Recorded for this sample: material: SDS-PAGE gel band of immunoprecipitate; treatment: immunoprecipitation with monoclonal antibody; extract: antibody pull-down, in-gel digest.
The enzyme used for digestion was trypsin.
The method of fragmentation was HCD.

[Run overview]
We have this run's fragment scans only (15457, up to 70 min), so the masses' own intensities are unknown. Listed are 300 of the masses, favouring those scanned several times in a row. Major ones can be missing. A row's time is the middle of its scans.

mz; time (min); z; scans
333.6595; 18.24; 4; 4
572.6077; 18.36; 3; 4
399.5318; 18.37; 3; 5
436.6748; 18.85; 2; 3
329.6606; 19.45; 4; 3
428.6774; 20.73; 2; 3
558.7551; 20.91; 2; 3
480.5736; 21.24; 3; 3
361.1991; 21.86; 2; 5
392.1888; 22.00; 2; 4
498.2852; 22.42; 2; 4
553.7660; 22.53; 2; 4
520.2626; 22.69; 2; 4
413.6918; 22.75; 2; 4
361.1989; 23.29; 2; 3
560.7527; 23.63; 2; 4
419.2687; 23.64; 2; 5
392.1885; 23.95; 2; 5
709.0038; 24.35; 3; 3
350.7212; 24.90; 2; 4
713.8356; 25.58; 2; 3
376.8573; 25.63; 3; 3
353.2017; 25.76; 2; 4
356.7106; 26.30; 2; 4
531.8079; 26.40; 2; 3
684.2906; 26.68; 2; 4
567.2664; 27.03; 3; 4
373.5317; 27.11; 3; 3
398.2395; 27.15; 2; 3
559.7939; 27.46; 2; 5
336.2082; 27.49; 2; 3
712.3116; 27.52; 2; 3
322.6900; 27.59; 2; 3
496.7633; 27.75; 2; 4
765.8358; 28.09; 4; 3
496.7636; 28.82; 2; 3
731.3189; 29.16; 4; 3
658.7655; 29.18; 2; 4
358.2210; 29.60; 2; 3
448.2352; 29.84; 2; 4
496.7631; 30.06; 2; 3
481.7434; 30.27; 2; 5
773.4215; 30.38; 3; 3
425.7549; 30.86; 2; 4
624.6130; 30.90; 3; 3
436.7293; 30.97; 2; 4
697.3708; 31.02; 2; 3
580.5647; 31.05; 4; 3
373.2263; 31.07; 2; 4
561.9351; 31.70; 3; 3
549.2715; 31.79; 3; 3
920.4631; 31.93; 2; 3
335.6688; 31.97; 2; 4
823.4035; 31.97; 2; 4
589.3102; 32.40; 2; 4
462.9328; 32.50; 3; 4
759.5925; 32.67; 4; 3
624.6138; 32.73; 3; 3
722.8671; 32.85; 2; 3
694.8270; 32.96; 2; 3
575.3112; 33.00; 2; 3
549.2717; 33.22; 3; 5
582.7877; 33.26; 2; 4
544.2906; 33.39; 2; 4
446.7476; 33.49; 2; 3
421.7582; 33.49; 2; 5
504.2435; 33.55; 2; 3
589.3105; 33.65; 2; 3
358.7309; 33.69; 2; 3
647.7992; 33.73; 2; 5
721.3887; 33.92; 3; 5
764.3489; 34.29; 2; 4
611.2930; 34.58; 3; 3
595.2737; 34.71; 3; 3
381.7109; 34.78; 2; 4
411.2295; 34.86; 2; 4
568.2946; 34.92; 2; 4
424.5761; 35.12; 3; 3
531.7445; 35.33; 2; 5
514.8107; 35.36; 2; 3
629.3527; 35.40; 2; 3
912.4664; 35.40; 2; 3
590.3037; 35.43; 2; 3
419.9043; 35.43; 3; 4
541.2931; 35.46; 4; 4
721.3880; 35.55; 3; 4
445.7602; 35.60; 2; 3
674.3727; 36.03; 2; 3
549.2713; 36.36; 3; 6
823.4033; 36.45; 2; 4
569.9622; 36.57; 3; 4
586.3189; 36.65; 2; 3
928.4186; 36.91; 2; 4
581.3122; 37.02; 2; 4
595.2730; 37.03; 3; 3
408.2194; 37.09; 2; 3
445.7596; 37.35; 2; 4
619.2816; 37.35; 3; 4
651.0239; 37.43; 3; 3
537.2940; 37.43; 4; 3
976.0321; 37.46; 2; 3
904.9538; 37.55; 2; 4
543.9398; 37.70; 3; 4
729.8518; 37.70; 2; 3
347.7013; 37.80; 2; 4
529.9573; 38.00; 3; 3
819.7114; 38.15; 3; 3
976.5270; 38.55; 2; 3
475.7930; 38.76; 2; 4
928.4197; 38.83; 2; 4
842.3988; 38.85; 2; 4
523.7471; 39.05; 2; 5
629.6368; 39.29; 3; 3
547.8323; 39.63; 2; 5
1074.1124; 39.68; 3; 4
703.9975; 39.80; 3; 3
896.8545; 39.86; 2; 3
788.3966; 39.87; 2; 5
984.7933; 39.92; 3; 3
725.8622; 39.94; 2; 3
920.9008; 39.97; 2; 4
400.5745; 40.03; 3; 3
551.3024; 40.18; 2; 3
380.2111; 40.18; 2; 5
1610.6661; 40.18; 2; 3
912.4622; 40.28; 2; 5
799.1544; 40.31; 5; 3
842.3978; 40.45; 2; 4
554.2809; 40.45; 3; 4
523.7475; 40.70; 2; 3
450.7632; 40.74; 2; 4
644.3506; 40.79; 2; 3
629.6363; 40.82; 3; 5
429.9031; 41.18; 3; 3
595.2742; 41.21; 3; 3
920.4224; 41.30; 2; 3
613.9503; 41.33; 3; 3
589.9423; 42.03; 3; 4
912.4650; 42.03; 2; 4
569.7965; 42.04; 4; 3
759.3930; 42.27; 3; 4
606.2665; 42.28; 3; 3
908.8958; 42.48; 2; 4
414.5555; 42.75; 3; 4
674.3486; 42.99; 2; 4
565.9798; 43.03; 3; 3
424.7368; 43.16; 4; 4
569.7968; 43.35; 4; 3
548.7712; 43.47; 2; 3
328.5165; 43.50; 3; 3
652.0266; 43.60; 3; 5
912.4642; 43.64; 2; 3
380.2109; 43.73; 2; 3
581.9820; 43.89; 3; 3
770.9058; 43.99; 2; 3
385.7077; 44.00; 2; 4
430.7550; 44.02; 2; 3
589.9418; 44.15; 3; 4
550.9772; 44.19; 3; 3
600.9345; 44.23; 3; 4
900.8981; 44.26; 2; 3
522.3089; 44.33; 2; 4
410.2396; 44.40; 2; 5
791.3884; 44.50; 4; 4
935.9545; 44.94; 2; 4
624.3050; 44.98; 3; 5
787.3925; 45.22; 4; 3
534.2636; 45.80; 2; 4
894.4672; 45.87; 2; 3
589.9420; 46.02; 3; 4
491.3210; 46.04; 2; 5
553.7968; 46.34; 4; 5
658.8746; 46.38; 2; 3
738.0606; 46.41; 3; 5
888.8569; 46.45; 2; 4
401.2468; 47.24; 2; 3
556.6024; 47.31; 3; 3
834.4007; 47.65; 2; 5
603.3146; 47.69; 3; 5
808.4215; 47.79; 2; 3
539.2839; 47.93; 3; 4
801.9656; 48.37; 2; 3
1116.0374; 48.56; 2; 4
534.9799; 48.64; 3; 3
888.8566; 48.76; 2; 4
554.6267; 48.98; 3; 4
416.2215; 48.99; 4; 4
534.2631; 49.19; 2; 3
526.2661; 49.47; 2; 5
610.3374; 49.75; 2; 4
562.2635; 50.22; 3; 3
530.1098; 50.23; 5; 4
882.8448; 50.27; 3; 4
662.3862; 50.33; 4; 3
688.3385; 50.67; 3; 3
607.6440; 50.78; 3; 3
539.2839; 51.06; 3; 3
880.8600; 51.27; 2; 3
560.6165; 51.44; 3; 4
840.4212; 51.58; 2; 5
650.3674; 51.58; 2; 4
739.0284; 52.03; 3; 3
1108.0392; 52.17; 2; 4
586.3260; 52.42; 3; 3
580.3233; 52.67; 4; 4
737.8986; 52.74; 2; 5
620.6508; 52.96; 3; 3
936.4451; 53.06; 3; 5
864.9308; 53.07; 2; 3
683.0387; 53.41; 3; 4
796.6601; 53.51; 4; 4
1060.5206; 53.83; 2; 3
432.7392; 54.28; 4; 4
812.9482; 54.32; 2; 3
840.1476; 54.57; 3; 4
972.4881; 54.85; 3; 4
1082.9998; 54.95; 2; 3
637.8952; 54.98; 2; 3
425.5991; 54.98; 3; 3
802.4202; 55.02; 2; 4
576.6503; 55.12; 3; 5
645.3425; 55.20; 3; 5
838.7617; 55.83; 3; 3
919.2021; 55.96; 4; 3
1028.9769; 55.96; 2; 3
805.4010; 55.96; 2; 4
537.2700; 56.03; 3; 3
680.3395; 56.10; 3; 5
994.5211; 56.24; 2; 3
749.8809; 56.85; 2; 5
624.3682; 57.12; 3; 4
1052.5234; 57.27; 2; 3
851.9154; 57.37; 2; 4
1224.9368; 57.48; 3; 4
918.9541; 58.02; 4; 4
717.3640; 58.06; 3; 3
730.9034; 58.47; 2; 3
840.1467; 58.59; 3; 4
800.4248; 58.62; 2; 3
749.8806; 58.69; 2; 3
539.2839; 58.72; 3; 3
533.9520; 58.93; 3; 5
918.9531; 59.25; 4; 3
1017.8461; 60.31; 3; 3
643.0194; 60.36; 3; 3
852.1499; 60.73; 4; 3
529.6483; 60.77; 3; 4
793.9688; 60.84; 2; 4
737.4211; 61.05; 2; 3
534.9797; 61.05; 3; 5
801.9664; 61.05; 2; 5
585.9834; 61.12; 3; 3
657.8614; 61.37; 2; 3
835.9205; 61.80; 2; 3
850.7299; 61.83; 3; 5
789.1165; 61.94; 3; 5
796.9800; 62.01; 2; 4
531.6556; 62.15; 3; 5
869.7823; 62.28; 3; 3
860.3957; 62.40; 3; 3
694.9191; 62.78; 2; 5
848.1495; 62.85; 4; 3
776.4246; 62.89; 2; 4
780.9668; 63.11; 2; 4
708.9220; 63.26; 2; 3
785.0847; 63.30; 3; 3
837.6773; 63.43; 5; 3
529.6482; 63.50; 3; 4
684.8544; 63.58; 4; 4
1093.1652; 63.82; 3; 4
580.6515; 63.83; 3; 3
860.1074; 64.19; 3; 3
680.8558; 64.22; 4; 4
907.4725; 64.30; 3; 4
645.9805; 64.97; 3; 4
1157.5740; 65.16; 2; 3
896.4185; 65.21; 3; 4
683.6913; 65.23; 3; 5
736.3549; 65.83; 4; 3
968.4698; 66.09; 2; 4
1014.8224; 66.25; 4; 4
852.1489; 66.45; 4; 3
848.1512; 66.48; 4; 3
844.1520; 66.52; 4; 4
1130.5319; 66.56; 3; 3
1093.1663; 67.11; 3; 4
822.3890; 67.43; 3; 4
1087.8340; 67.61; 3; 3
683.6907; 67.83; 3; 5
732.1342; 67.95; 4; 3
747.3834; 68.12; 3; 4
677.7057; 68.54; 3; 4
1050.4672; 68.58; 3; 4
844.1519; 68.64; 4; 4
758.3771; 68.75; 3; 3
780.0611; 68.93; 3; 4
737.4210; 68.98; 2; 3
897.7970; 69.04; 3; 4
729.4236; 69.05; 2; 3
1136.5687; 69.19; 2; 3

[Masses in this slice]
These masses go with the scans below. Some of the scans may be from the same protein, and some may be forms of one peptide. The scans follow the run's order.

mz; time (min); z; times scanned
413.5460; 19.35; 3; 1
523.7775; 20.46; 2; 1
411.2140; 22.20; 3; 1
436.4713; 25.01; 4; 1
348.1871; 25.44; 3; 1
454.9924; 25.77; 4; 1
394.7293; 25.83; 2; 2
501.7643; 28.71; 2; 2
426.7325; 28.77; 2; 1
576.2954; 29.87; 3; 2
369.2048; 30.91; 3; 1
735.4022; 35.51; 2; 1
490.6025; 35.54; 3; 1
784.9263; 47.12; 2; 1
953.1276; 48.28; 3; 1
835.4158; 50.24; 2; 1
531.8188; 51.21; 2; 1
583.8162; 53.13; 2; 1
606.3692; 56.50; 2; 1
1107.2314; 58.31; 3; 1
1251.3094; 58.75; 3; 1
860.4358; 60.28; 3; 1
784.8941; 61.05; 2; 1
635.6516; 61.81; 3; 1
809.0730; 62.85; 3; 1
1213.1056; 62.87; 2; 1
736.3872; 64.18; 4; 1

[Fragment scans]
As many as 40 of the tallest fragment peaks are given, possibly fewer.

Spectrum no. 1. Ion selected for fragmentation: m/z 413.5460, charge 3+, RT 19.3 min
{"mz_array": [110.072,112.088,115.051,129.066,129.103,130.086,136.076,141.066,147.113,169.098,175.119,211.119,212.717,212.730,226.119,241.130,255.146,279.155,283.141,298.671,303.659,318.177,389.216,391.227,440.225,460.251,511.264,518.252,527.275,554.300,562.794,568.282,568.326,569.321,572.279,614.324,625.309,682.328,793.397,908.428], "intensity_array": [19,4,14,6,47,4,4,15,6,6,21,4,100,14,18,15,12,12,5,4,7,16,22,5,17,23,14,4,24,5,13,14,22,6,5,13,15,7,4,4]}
Best hit: GGAARPN[+0.9840]GPAAGNK
P(correct): 90%
Alternatives: none in contention
Matched peaks:
112.088: immonium R-NH3
115.051: b_2
129.103: y_1-H2O
130.086: y_1-NH3
147.113: y_1
226.119: internal GPA
279.155: y_6^2
318.177: y_3
389.216: y_4
440.225: internal ARPN[+0.9840]
460.251: y_5
527.275: y_11^2
562.794: y_12^2
614.324: y_7
625.309: b_7
682.328: b_8

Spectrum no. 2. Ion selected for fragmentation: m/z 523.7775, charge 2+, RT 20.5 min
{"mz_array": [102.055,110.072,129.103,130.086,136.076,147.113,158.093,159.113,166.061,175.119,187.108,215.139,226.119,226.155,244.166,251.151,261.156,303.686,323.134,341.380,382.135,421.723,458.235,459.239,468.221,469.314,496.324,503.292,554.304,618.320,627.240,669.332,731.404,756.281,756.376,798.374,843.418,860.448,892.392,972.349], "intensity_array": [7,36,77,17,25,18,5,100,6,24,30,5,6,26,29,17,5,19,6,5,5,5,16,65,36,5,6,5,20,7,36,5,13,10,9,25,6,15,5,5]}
Best hit: SVEIDNKNK
P(correct): 99%
Alternatives: none in contention
Matched peaks:
102.055: immonium E
129.103: y_1-H2O
130.086: y_1-NH3
147.113: y_1
159.113: a_2
187.108: b_2
261.156: y_2
421.723: y_7-H2O^2
503.292: y_4
618.320: y_5
731.404: y_6
843.418: y_7-NH3
860.448: y_7

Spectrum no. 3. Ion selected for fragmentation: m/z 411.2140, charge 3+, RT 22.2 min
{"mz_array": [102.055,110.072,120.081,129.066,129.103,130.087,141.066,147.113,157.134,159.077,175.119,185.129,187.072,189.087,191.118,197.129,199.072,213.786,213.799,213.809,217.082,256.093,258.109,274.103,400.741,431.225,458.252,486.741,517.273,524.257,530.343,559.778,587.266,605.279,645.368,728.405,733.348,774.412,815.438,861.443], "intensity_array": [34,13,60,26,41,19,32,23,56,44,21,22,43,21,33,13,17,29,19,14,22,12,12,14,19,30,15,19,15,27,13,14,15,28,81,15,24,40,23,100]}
Best hit: IQESEGGIRDK
P(correct): 99%
Alternatives: none in contention
Matched peaks:
102.055: immonium E
129.103: y_1-H2O
130.087: y_1-NH3
147.113: y_1
256.093: internal SEG-H2O
274.103: internal SEG
431.225: y_8^2
486.741: y_9-H2O^2
559.778: y_10^2
587.266: b_5
645.368: y_6
774.412: y_7
861.443: y_8

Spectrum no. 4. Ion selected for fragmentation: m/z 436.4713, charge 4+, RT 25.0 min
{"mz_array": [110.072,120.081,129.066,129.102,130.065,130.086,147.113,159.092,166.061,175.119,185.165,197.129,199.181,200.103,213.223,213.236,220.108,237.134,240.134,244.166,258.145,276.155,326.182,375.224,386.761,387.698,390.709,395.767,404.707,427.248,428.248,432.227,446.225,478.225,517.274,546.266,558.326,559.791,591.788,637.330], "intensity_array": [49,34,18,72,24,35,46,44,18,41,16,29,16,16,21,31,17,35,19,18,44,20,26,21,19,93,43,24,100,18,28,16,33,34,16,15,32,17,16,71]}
Best hit: RKEQEHM[+15.9949]INWVEK
P(correct): 99%
Alternatives: none in contention
Matched peaks:
110.072: immonium H
129.102: y_1-H2O
130.086: y_1-NH3
147.113: y_1
159.092: immonium W
258.145: y_2-H2O
276.155: y_2
375.224: y_3
404.707: b_6^2
478.225: b_7^2
591.788: b_9^2

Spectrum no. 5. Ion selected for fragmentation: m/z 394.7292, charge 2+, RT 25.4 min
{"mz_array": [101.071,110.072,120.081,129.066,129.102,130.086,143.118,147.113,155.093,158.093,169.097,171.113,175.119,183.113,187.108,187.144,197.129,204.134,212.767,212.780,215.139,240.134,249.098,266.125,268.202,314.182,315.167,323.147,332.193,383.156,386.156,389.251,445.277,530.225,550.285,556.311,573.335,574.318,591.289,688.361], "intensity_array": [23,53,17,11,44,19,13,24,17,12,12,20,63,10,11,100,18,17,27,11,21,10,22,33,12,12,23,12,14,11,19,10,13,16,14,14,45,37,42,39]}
Best hit: TLEIQGK
P(correct): 99%
Alternatives: none in contention
Matched peaks:
101.071: immonium Q
129.102: y_1-H2O
130.086: y_1-NH3
147.113: y_1
187.108: y_2-NH3
187.144: a_2
197.129: b_2-H2O
204.134: y_2
215.139: b_2
314.182: y_3-H2O
315.167: y_3-NH3
332.193: y_3
445.277: y_4
556.311: y_5-H2O
574.318: y_5

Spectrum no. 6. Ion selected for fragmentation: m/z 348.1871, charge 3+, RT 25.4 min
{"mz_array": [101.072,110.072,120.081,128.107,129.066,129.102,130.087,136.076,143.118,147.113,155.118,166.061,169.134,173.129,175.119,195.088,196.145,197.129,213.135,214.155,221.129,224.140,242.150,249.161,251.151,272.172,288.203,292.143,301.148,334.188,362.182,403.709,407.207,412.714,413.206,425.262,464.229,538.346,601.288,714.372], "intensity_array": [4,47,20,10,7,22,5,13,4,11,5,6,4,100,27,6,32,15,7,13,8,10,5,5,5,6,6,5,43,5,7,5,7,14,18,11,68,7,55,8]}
Best hit: SIQIHGTMR
P(correct): 99%
Alternatives: none in contention
Matched peaks:
101.072: immonium Q
110.072: immonium H
173.129: a_2
175.119: y_1
195.088: internal HG
214.155: internal IQ-CO
242.150: internal IQ
251.151: internal IH
292.143: y_5-H2O^2
301.148: y_5^2
407.207: y_3
412.714: y_7-H2O^2
413.206: y_7-NH3^2
464.229: y_4
601.288: y_5
714.372: y_6

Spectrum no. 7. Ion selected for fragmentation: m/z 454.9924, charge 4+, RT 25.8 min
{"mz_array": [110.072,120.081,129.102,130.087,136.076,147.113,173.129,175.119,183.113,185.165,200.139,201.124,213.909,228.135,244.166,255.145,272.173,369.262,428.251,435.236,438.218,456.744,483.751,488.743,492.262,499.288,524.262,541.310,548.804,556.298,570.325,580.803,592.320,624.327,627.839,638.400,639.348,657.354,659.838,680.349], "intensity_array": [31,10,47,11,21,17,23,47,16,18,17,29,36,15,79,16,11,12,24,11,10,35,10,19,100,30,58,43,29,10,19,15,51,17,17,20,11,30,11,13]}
Best hit: KGEIAASIATHM[+15.9949]RPYR
P(correct): 99%
Alternatives: none in contention
Matched peaks:
110.072: immonium H
136.076: immonium Y
175.119: y_1
428.251: b_4
435.236: y_3
438.218: y_6^2
456.744: y_7-CH4SO^2
488.743: y_7^2
492.262: y_8-CH4SO^2
499.288: b_5
524.262: y_8^2
548.804: y_9-CH4SO^2
570.325: b_6
580.803: y_9^2
627.839: y_11-CH4SO^2
639.348: b_7-H2O
657.354: b_7
659.838: y_11^2

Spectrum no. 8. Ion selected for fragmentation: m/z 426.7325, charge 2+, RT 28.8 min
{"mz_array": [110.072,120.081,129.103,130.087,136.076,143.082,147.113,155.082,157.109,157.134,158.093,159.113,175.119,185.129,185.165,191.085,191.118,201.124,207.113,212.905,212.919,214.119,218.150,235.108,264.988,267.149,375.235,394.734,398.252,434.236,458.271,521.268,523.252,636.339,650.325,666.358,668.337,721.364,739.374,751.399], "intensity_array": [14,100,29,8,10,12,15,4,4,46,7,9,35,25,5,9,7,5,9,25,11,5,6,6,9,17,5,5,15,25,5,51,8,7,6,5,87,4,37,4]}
Best hit: LAFSSTAR
P(correct): 99%
Alternatives: none in contention
Matched peaks:
120.081: immonium F
157.109: y_1-H2O
157.134: a_2
158.093: y_1-NH3
175.119: y_1
185.129: b_2
207.113: internal FS-CO
235.108: internal FS
434.236: y_4
521.268: y_5
650.325: y_6-H2O
668.337: y_6
721.364: y_7-H2O
739.374: y_7

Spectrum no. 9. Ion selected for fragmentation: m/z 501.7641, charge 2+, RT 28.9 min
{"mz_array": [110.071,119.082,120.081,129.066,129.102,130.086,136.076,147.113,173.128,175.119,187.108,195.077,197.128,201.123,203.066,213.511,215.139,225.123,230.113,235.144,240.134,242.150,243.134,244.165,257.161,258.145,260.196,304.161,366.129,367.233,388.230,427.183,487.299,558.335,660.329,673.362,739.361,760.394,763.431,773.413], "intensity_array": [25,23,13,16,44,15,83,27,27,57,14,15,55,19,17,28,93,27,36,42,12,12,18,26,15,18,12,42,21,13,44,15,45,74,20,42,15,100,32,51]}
Best hit: ELSDAVNVR
P(correct): 98%
Alternatives: none in contention
Matched peaks:
173.128: internal LS-CO
175.119: y_1
201.123: internal LS
203.066: internal SD
215.139: a_2
225.123: b_2-H2O
243.134: b_2
257.161: y_2-NH3
388.230: y_3
427.183: b_4-H2O
487.299: y_4
558.335: y_5
673.362: y_6
760.394: y_7

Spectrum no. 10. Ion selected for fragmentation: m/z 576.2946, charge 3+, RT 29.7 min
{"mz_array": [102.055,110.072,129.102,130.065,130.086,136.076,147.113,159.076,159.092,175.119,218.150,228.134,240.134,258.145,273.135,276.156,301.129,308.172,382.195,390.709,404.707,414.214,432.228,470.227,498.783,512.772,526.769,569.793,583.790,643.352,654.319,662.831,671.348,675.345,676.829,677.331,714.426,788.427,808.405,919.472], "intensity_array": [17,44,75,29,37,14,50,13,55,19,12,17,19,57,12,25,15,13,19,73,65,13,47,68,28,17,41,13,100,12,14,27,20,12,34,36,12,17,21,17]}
Against scan 4, the neutral mass is about 15.99 Da lighter. Shared peaks include that scan's b_6^2, y_1 and y_2. Moved by the same mass, divided by the ion's charge: scan 4's b_7^2 to 470.227, b_9^2 to 583.790.
Best hit: RKEQEHMINWVEK
P(correct): 99%
Alternatives: none in contention
Matched peaks:
102.055: immonium E
110.072: immonium H
129.102: y_1-H2O
130.086: y_1-NH3
147.113: y_1
159.092: immonium W
228.134: internal IN
258.145: y_2-H2O
273.135: internal NW-CO
276.156: y_2
301.129: internal NW
404.707: b_6^2
414.214: internal INW
470.227: b_7^2
526.769: b_8^2
583.790: b_9^2
643.352: a_5
654.319: b_5-NH3
671.348: b_5
675.345: y_5
676.829: b_10^2
677.331: b_10^2 iso1
788.427: y_6
808.405: b_6
919.472: y_7

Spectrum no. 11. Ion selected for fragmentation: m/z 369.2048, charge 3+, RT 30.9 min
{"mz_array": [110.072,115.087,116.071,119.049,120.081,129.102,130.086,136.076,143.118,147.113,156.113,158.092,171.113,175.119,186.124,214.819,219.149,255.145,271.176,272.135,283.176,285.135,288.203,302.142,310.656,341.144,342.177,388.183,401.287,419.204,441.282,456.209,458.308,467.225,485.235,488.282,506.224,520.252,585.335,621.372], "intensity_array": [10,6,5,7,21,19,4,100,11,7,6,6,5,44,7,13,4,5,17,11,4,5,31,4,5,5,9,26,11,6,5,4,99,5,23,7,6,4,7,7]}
Best hit: GKSDPYGIIR
P(correct): 99%
Alternatives: none in contention
Matched peaks:
136.076: immonium Y
143.118: internal GI-CO
158.092: y_1-NH3
171.113: internal GI
175.119: y_1
186.124: b_2
255.145: b_3-H2O
271.176: y_2-NH3
288.203: y_2
388.183: b_4
401.287: y_3
441.282: y_4-NH3
458.308: y_4
467.225: b_5-H2O
485.235: b_5
621.372: y_5

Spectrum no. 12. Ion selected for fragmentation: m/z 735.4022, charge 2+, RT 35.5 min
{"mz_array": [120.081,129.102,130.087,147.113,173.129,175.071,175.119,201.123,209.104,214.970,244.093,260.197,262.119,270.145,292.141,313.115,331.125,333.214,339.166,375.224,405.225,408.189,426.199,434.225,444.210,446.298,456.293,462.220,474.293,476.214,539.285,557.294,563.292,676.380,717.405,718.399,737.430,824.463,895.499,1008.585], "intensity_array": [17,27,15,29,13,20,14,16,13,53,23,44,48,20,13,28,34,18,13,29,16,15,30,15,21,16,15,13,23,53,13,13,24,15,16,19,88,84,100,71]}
Best hit: SSSSLLASPGHISVK
P(correct): 99%
Alternatives: none in contention
Matched peaks:
129.102: y_1-H2O
130.087: y_1-NH3
147.113: y_1
173.129: internal SL-CO
175.071: b_2
201.123: internal SL
244.093: b_3-H2O
292.141: internal PGH
331.125: b_4-H2O
333.214: y_3
405.225: internal PGHI
434.225: a_5
444.210: b_5-H2O
446.298: y_4
462.220: b_5
557.294: b_6-H2O
737.430: y_7
824.463: y_8
895.499: y_9
1008.585: y_10

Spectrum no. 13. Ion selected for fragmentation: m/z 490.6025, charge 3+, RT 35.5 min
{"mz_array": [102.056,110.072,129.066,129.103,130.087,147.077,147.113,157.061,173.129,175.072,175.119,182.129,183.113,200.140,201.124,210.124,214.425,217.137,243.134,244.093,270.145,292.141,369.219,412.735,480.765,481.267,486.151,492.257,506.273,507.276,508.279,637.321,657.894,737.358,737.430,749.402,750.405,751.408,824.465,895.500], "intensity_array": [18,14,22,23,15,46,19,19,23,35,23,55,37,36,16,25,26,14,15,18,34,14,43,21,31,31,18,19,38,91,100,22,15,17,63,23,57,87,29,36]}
The same neutral mass as scan 12, at another charge and at about the same time. Shared peaks include scan 12's b_2, y_1, y_7, y_8 and y_9.
Best hit: SSSSLLASPGHISVK
P(correct): 90%
Alternatives: none in contention
Matched peaks:
110.072: immonium H
129.103: y_1-H2O
130.087: y_1-NH3
147.077: a_2
147.113: y_1
157.061: b_2-H2O
175.072: b_2
244.093: b_3-H2O
292.141: internal PGH
369.219: y_7^2
412.735: y_8^2
492.257: internal PGHIS
737.430: y_7
824.465: y_8
895.500: y_9

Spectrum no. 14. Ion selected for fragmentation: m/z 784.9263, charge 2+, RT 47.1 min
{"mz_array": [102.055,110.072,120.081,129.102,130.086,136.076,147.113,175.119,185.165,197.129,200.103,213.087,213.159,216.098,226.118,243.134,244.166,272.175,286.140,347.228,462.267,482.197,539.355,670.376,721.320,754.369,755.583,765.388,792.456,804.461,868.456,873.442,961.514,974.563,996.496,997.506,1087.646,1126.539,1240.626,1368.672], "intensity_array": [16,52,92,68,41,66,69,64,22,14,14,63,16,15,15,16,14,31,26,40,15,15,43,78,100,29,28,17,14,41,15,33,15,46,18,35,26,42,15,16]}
Best hit: GGQ[+0.9840]THLGLPVFNTVK
P(correct): 85%
Alternatives: none in contention
Matched peaks:
110.072: immonium H
120.081: immonium F
129.102: y_1-H2O
130.086: y_1-NH3
147.113: y_1
216.098: a_3
347.228: y_3
482.197: b_5
765.388: b_8
804.461: y_7
961.514: b_10
974.563: y_9
1087.646: y_10

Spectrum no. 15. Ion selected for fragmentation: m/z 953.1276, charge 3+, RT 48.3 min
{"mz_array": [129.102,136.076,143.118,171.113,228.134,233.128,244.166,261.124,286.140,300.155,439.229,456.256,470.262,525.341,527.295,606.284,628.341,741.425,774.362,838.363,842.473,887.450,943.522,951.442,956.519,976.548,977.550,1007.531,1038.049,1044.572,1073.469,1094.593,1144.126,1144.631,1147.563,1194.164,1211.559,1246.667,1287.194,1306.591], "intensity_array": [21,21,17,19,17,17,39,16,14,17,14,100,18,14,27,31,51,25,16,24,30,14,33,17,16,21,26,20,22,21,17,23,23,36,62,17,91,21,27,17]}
Best hit: AKC[+57.0215]ELSSSVQTDINLPYLTM[+15.9949]DSSGPK
P(correct): 60%
Alternatives: none in contention
Matched peaks:
129.102: y_1-H2O
136.076: immonium Y
244.166: y_2
606.284: y_11^2
774.362: y_8-CH4SO
838.363: y_8
887.450: y_9-CH4SO
951.442: y_9
1147.563: y_11-CH4SO
1211.559: y_11
1306.591: b_12

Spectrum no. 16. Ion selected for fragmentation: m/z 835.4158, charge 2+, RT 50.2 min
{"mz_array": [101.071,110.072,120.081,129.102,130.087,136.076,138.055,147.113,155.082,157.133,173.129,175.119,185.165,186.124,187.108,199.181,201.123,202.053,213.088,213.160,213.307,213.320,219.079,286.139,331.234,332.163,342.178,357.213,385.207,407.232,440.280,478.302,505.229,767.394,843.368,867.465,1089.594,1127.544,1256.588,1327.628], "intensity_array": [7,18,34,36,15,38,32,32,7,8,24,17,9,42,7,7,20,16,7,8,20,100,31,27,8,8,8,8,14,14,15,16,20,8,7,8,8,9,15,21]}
Best hit: AM[+15.9949]LGQFSQAEALLM[+15.9949]K
P(correct): 90%
Alternatives: none in contention
Matched peaks:
101.071: immonium Q
120.081: immonium F
129.102: y_1-H2O
130.087: y_1-NH3
147.113: y_1
155.082: b_2-CH4SO
219.079: b_2
332.163: b_3
407.232: y_3
1089.594: y_10-CH4SO

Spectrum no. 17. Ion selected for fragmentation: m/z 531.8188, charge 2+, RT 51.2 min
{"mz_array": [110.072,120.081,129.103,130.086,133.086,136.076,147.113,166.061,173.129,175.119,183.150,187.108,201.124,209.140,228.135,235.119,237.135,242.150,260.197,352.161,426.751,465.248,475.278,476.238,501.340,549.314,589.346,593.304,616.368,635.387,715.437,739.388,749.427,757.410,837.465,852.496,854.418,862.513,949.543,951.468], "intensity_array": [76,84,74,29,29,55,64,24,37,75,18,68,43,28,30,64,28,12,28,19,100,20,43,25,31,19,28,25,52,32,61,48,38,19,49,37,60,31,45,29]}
Best hit: LSLNYLIAR
P(correct): 99%
Alternatives: none in contention
Matched peaks:
136.076: immonium Y
173.129: a_2
175.119: y_1
201.124: b_2
475.278: y_8^2
635.387: y_5
749.427: y_6
862.513: y_7
949.543: y_8

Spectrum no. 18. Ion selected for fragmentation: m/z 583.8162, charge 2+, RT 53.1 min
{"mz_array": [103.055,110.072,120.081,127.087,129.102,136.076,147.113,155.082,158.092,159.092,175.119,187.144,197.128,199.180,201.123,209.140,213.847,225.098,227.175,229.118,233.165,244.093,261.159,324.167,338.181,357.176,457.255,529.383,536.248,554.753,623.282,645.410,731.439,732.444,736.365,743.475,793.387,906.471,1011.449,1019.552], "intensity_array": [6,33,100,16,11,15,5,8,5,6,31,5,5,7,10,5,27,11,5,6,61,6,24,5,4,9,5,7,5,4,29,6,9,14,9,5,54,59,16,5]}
Best hit: FLLGISMTER
P(correct): 99%
Alternatives: none in contention
Matched peaks:
120.081: immonium F
158.092: y_1-NH3
175.119: y_1
199.180: internal LL-CO
201.123: internal IS
227.175: internal LL
233.165: a_2
261.159: b_2
536.248: y_4
623.282: y_5
736.365: y_6
793.387: y_7
906.471: y_8
1019.552: y_9

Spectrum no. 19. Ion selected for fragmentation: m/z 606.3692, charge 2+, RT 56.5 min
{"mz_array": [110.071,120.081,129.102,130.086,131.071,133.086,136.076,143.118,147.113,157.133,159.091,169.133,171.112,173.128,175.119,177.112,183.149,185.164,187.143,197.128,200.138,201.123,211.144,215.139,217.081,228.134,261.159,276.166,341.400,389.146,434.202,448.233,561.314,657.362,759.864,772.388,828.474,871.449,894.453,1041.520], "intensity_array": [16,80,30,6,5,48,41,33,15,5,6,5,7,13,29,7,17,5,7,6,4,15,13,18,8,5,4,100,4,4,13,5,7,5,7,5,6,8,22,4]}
Best hit: unidentified

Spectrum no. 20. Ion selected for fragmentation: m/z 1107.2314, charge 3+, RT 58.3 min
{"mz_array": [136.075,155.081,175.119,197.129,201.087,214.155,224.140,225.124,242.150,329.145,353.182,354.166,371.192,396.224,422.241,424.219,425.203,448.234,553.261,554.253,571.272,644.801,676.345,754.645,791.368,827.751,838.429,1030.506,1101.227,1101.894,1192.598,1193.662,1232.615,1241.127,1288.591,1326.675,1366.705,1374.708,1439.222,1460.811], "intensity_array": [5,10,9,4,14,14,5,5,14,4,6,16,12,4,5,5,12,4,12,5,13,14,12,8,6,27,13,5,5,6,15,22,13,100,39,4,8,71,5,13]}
Best hit: no peptide assigned

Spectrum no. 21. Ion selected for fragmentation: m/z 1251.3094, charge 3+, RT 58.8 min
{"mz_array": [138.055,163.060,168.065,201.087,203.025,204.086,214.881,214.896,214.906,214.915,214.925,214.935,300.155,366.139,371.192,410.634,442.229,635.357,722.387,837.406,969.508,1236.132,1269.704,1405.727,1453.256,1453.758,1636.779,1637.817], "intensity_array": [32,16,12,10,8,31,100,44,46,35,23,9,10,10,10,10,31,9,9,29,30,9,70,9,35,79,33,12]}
Best hit: no peptide assigned

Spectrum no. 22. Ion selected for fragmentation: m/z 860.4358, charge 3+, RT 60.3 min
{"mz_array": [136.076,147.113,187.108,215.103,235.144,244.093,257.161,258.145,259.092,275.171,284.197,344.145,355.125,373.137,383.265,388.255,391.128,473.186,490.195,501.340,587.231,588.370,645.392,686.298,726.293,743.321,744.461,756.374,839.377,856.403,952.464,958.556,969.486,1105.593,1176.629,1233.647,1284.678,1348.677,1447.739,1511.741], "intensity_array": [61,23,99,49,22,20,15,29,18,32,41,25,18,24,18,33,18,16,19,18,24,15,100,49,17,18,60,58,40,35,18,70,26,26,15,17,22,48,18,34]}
Best hit: none found

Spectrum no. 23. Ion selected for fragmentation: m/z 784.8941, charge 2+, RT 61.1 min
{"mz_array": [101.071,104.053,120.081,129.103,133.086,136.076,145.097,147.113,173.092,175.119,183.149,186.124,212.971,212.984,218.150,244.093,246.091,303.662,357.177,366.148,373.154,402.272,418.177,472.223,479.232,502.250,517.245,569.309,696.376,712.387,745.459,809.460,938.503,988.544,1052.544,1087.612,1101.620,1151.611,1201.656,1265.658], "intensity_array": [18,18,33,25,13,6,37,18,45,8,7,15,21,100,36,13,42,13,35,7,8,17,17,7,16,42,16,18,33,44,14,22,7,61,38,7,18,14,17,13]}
Best hit: TAMNVNEIFM[+15.9949]AIAK
P(correct): 99%
Alternatives: none in contention
Matched peaks:
104.053: immonium M
120.081: immonium F
129.103: y_1-H2O
145.097: a_2
147.113: y_1
173.092: b_2
218.150: y_2
357.177: internal NEI
366.148: internal FM[+15.9949]A
402.272: y_4
418.177: b_4
479.232: internal IFM[+15.9949]A
517.245: b_5
696.376: y_6
745.459: y_7-CH4SO
809.460: y_7
938.503: y_8
988.544: y_9-CH4SO
1052.544: y_9
1087.612: y_10-CH4SO
1151.611: y_10
1201.656: y_11-CH4SO
1265.658: y_11

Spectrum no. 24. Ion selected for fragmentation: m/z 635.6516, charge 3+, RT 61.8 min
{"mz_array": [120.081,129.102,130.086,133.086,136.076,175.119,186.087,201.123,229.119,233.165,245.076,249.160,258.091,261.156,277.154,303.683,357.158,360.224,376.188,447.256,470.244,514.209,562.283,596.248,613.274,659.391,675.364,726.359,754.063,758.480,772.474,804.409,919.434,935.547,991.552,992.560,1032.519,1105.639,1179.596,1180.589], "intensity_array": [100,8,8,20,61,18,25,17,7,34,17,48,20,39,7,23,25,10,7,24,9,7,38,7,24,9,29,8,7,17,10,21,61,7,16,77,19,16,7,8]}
Best hit: ANAPC[+57.0215]VIFIDELDSVGGK
P(correct): 99%
Alternatives: none in contention
Matched peaks:
120.081: immonium F
129.102: y_1-H2O
130.086: y_1-NH3
186.087: b_2
201.123: internal ID-CO
229.119: internal ID
245.076: internal DE
258.091: internal PC[+57.0215]
261.156: y_3
357.158: internal PC[+57.0215]V
360.224: y_4
376.188: internal FID
447.256: y_5
470.244: internal PC[+57.0215]VI
514.209: b_5
562.283: y_6
596.248: b_6-NH3
613.274: b_6
675.364: y_7
726.359: b_7
804.409: y_8
919.434: y_9
1032.519: y_10
1179.596: y_11

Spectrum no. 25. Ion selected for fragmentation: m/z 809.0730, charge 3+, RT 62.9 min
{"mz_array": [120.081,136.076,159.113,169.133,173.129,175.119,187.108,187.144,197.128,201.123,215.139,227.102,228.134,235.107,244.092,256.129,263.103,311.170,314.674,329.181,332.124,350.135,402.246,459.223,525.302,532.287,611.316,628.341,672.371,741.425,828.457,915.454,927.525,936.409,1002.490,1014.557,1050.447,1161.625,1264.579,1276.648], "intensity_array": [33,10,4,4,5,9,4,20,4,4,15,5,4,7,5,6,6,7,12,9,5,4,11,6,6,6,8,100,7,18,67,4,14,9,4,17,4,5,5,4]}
Best hit: TLNPVFDQSFDFSVSLPEVQR
P(correct): 99%
Alternatives: none in contention
Matched peaks:
120.081: immonium F
159.113: internal SV-CO
173.129: internal SL-CO
175.119: y_1
187.108: internal SV
187.144: a_2
197.128: b_2-H2O
201.123: internal SL
215.139: b_2
227.102: internal PE
228.134: internal LN
235.107: internal SF
244.092: internal DQ
263.103: internal FD
311.170: b_3-H2O
314.674: y_5^2
329.181: b_3
332.124: internal SFD-H2O
350.135: internal SFD
402.246: y_3
459.223: internal PVFD
525.302: b_5
611.316: y_5-NH3
628.341: y_5
672.371: b_6
741.425: y_6
828.457: y_7
915.454: b_8
927.525: y_8
1002.490: b_9
1014.557: y_9
1161.625: y_10
1264.579: b_11
1276.648: y_11

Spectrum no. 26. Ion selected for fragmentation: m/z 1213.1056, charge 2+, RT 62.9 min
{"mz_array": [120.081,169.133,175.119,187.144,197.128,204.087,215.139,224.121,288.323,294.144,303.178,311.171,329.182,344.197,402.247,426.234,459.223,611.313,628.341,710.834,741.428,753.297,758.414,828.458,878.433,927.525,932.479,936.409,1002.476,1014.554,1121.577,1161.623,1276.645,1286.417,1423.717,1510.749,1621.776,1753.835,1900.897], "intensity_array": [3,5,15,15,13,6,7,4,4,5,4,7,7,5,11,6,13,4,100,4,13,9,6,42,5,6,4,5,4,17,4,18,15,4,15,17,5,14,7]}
The same neutral mass as scan 25, at another charge and at about the same time. The peaks in common include that scan's y_3, y_5, y_6, y_7, y_8, y_9, y_10 and y_11.
Best hit: TLNPVFDQSFDFSVSLPEVQR
P(correct): 99%
Alternatives: none in contention
Matched peaks:
120.081: immonium F
175.119: y_1
187.144: a_2
197.128: b_2-H2O
215.139: b_2
303.178: y_2
311.171: b_3-H2O
329.182: b_3
344.197: internal PVF
402.247: y_3
426.234: b_4
459.223: internal PVFD
611.313: y_5-NH3
628.341: y_5
741.428: y_6
828.458: y_7
927.525: y_8
1002.476: b_9
1014.554: y_9
1161.623: y_10
1276.645: y_11
1423.717: y_12
1510.749: y_13
1621.776: y_14-NH3
1753.835: y_15
1900.897: y_16

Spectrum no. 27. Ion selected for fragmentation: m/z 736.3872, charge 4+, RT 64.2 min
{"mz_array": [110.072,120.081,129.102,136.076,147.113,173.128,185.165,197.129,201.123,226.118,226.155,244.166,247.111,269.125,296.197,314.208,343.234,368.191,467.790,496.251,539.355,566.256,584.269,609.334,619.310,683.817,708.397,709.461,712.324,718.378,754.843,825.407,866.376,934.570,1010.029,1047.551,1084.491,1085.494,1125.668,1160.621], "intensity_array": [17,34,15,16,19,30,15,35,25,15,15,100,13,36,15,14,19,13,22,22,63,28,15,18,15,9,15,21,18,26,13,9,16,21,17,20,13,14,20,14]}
Best hit: unidentified

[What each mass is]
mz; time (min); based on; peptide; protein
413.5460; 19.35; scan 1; GGAARPN[+0.9840]GPAAGNK; RAB5C
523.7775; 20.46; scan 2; SVEIDNKNK; YME1L1
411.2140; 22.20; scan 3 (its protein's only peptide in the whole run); IQESEGGIRDK; Protein kinase domain-containing protein (A0A804UGF7) (rests on one peptide)
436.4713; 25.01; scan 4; RKEQEHM[+15.9949]INWVEK; ATP5PB
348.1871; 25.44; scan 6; SIQIHGTMR; ESYT2
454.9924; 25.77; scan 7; KGEIAASIATHM[+15.9949]RPYR; SCO1
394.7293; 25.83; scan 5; TLEIQGK; RAB43
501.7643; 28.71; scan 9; ELSDAVNVR; TAX1BP1
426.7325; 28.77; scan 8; LAFSSTAR; PMPCA
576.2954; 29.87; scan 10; RKEQEHMINWVEK; ATP5PB
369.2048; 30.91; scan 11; GKSDPYGIIR; ESYT2
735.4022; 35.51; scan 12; SSSSLLASPGHISVK; ESYT2
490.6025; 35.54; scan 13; SSSSLLASPGHISVK; ESYT2
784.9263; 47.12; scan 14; GGQ[+0.9840]THLGLPVFNTVK; SUCLG1
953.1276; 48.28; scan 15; AKC[+57.0215]ELSSSVQTDINLPYLTM[+15.9949]DSSGPK (uncertain); HSPA9, if the peptide is right
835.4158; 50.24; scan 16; AM[+15.9949]LGQFSQAEALLM[+15.9949]K; METTL15 (or a close relative)
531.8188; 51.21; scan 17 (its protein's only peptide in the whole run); LSLNYLIAR; GRAMD4 (rests on one peptide)
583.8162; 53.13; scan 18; FLLGISMTER; METTL15
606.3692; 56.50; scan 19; unassigned; -
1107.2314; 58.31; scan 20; unassigned; -
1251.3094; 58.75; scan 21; unassigned; -
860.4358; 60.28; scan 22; unassigned; -
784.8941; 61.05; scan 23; TAMNVNEIFM[+15.9949]AIAK; RAB5C
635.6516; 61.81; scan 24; ANAPC[+57.0215]VIFIDELDSVGGK; YME1L1
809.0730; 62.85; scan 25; TLNPVFDQSFDFSVSLPEVQR; ESYT2
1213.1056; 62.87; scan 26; TLNPVFDQSFDFSVSLPEVQR; ESYT2
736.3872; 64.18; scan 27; unassigned; -

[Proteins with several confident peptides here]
- Scans 1 and 23: 2 peptides of Ras-related protein Rab-5C (RAB5C, P51148, Homo sapiens). These scans cover residues 5-18 and 167-180 of its 216 residues.
- Scans 2 and 24: 2 peptides of ATP-dependent zinc metalloprotease YME1L1 (YME1L1, Q96TA2, Homo sapiens). These scans cover residues 429-446 and 585-593 of its 773 residues.
- Scans 6, 11, 12, 13, 25 and 26: 4 peptides of Extended synaptotagmin-2 (ESYT2, A0FGR8, Homo sapiens). These scans cover residues 293-301, 410-419, 736-750 and 847-867 of its 921 residues.
- Scans 16 and 18: 2 peptides of 12S rRNA N(4)-cytidine methyltransferase METTL15 (METTL15, A6NJ78, Homo sapiens). These scans cover residues 141-155 and 332-341 of its 407 residues. 1 of the peptides could also come from a close relative.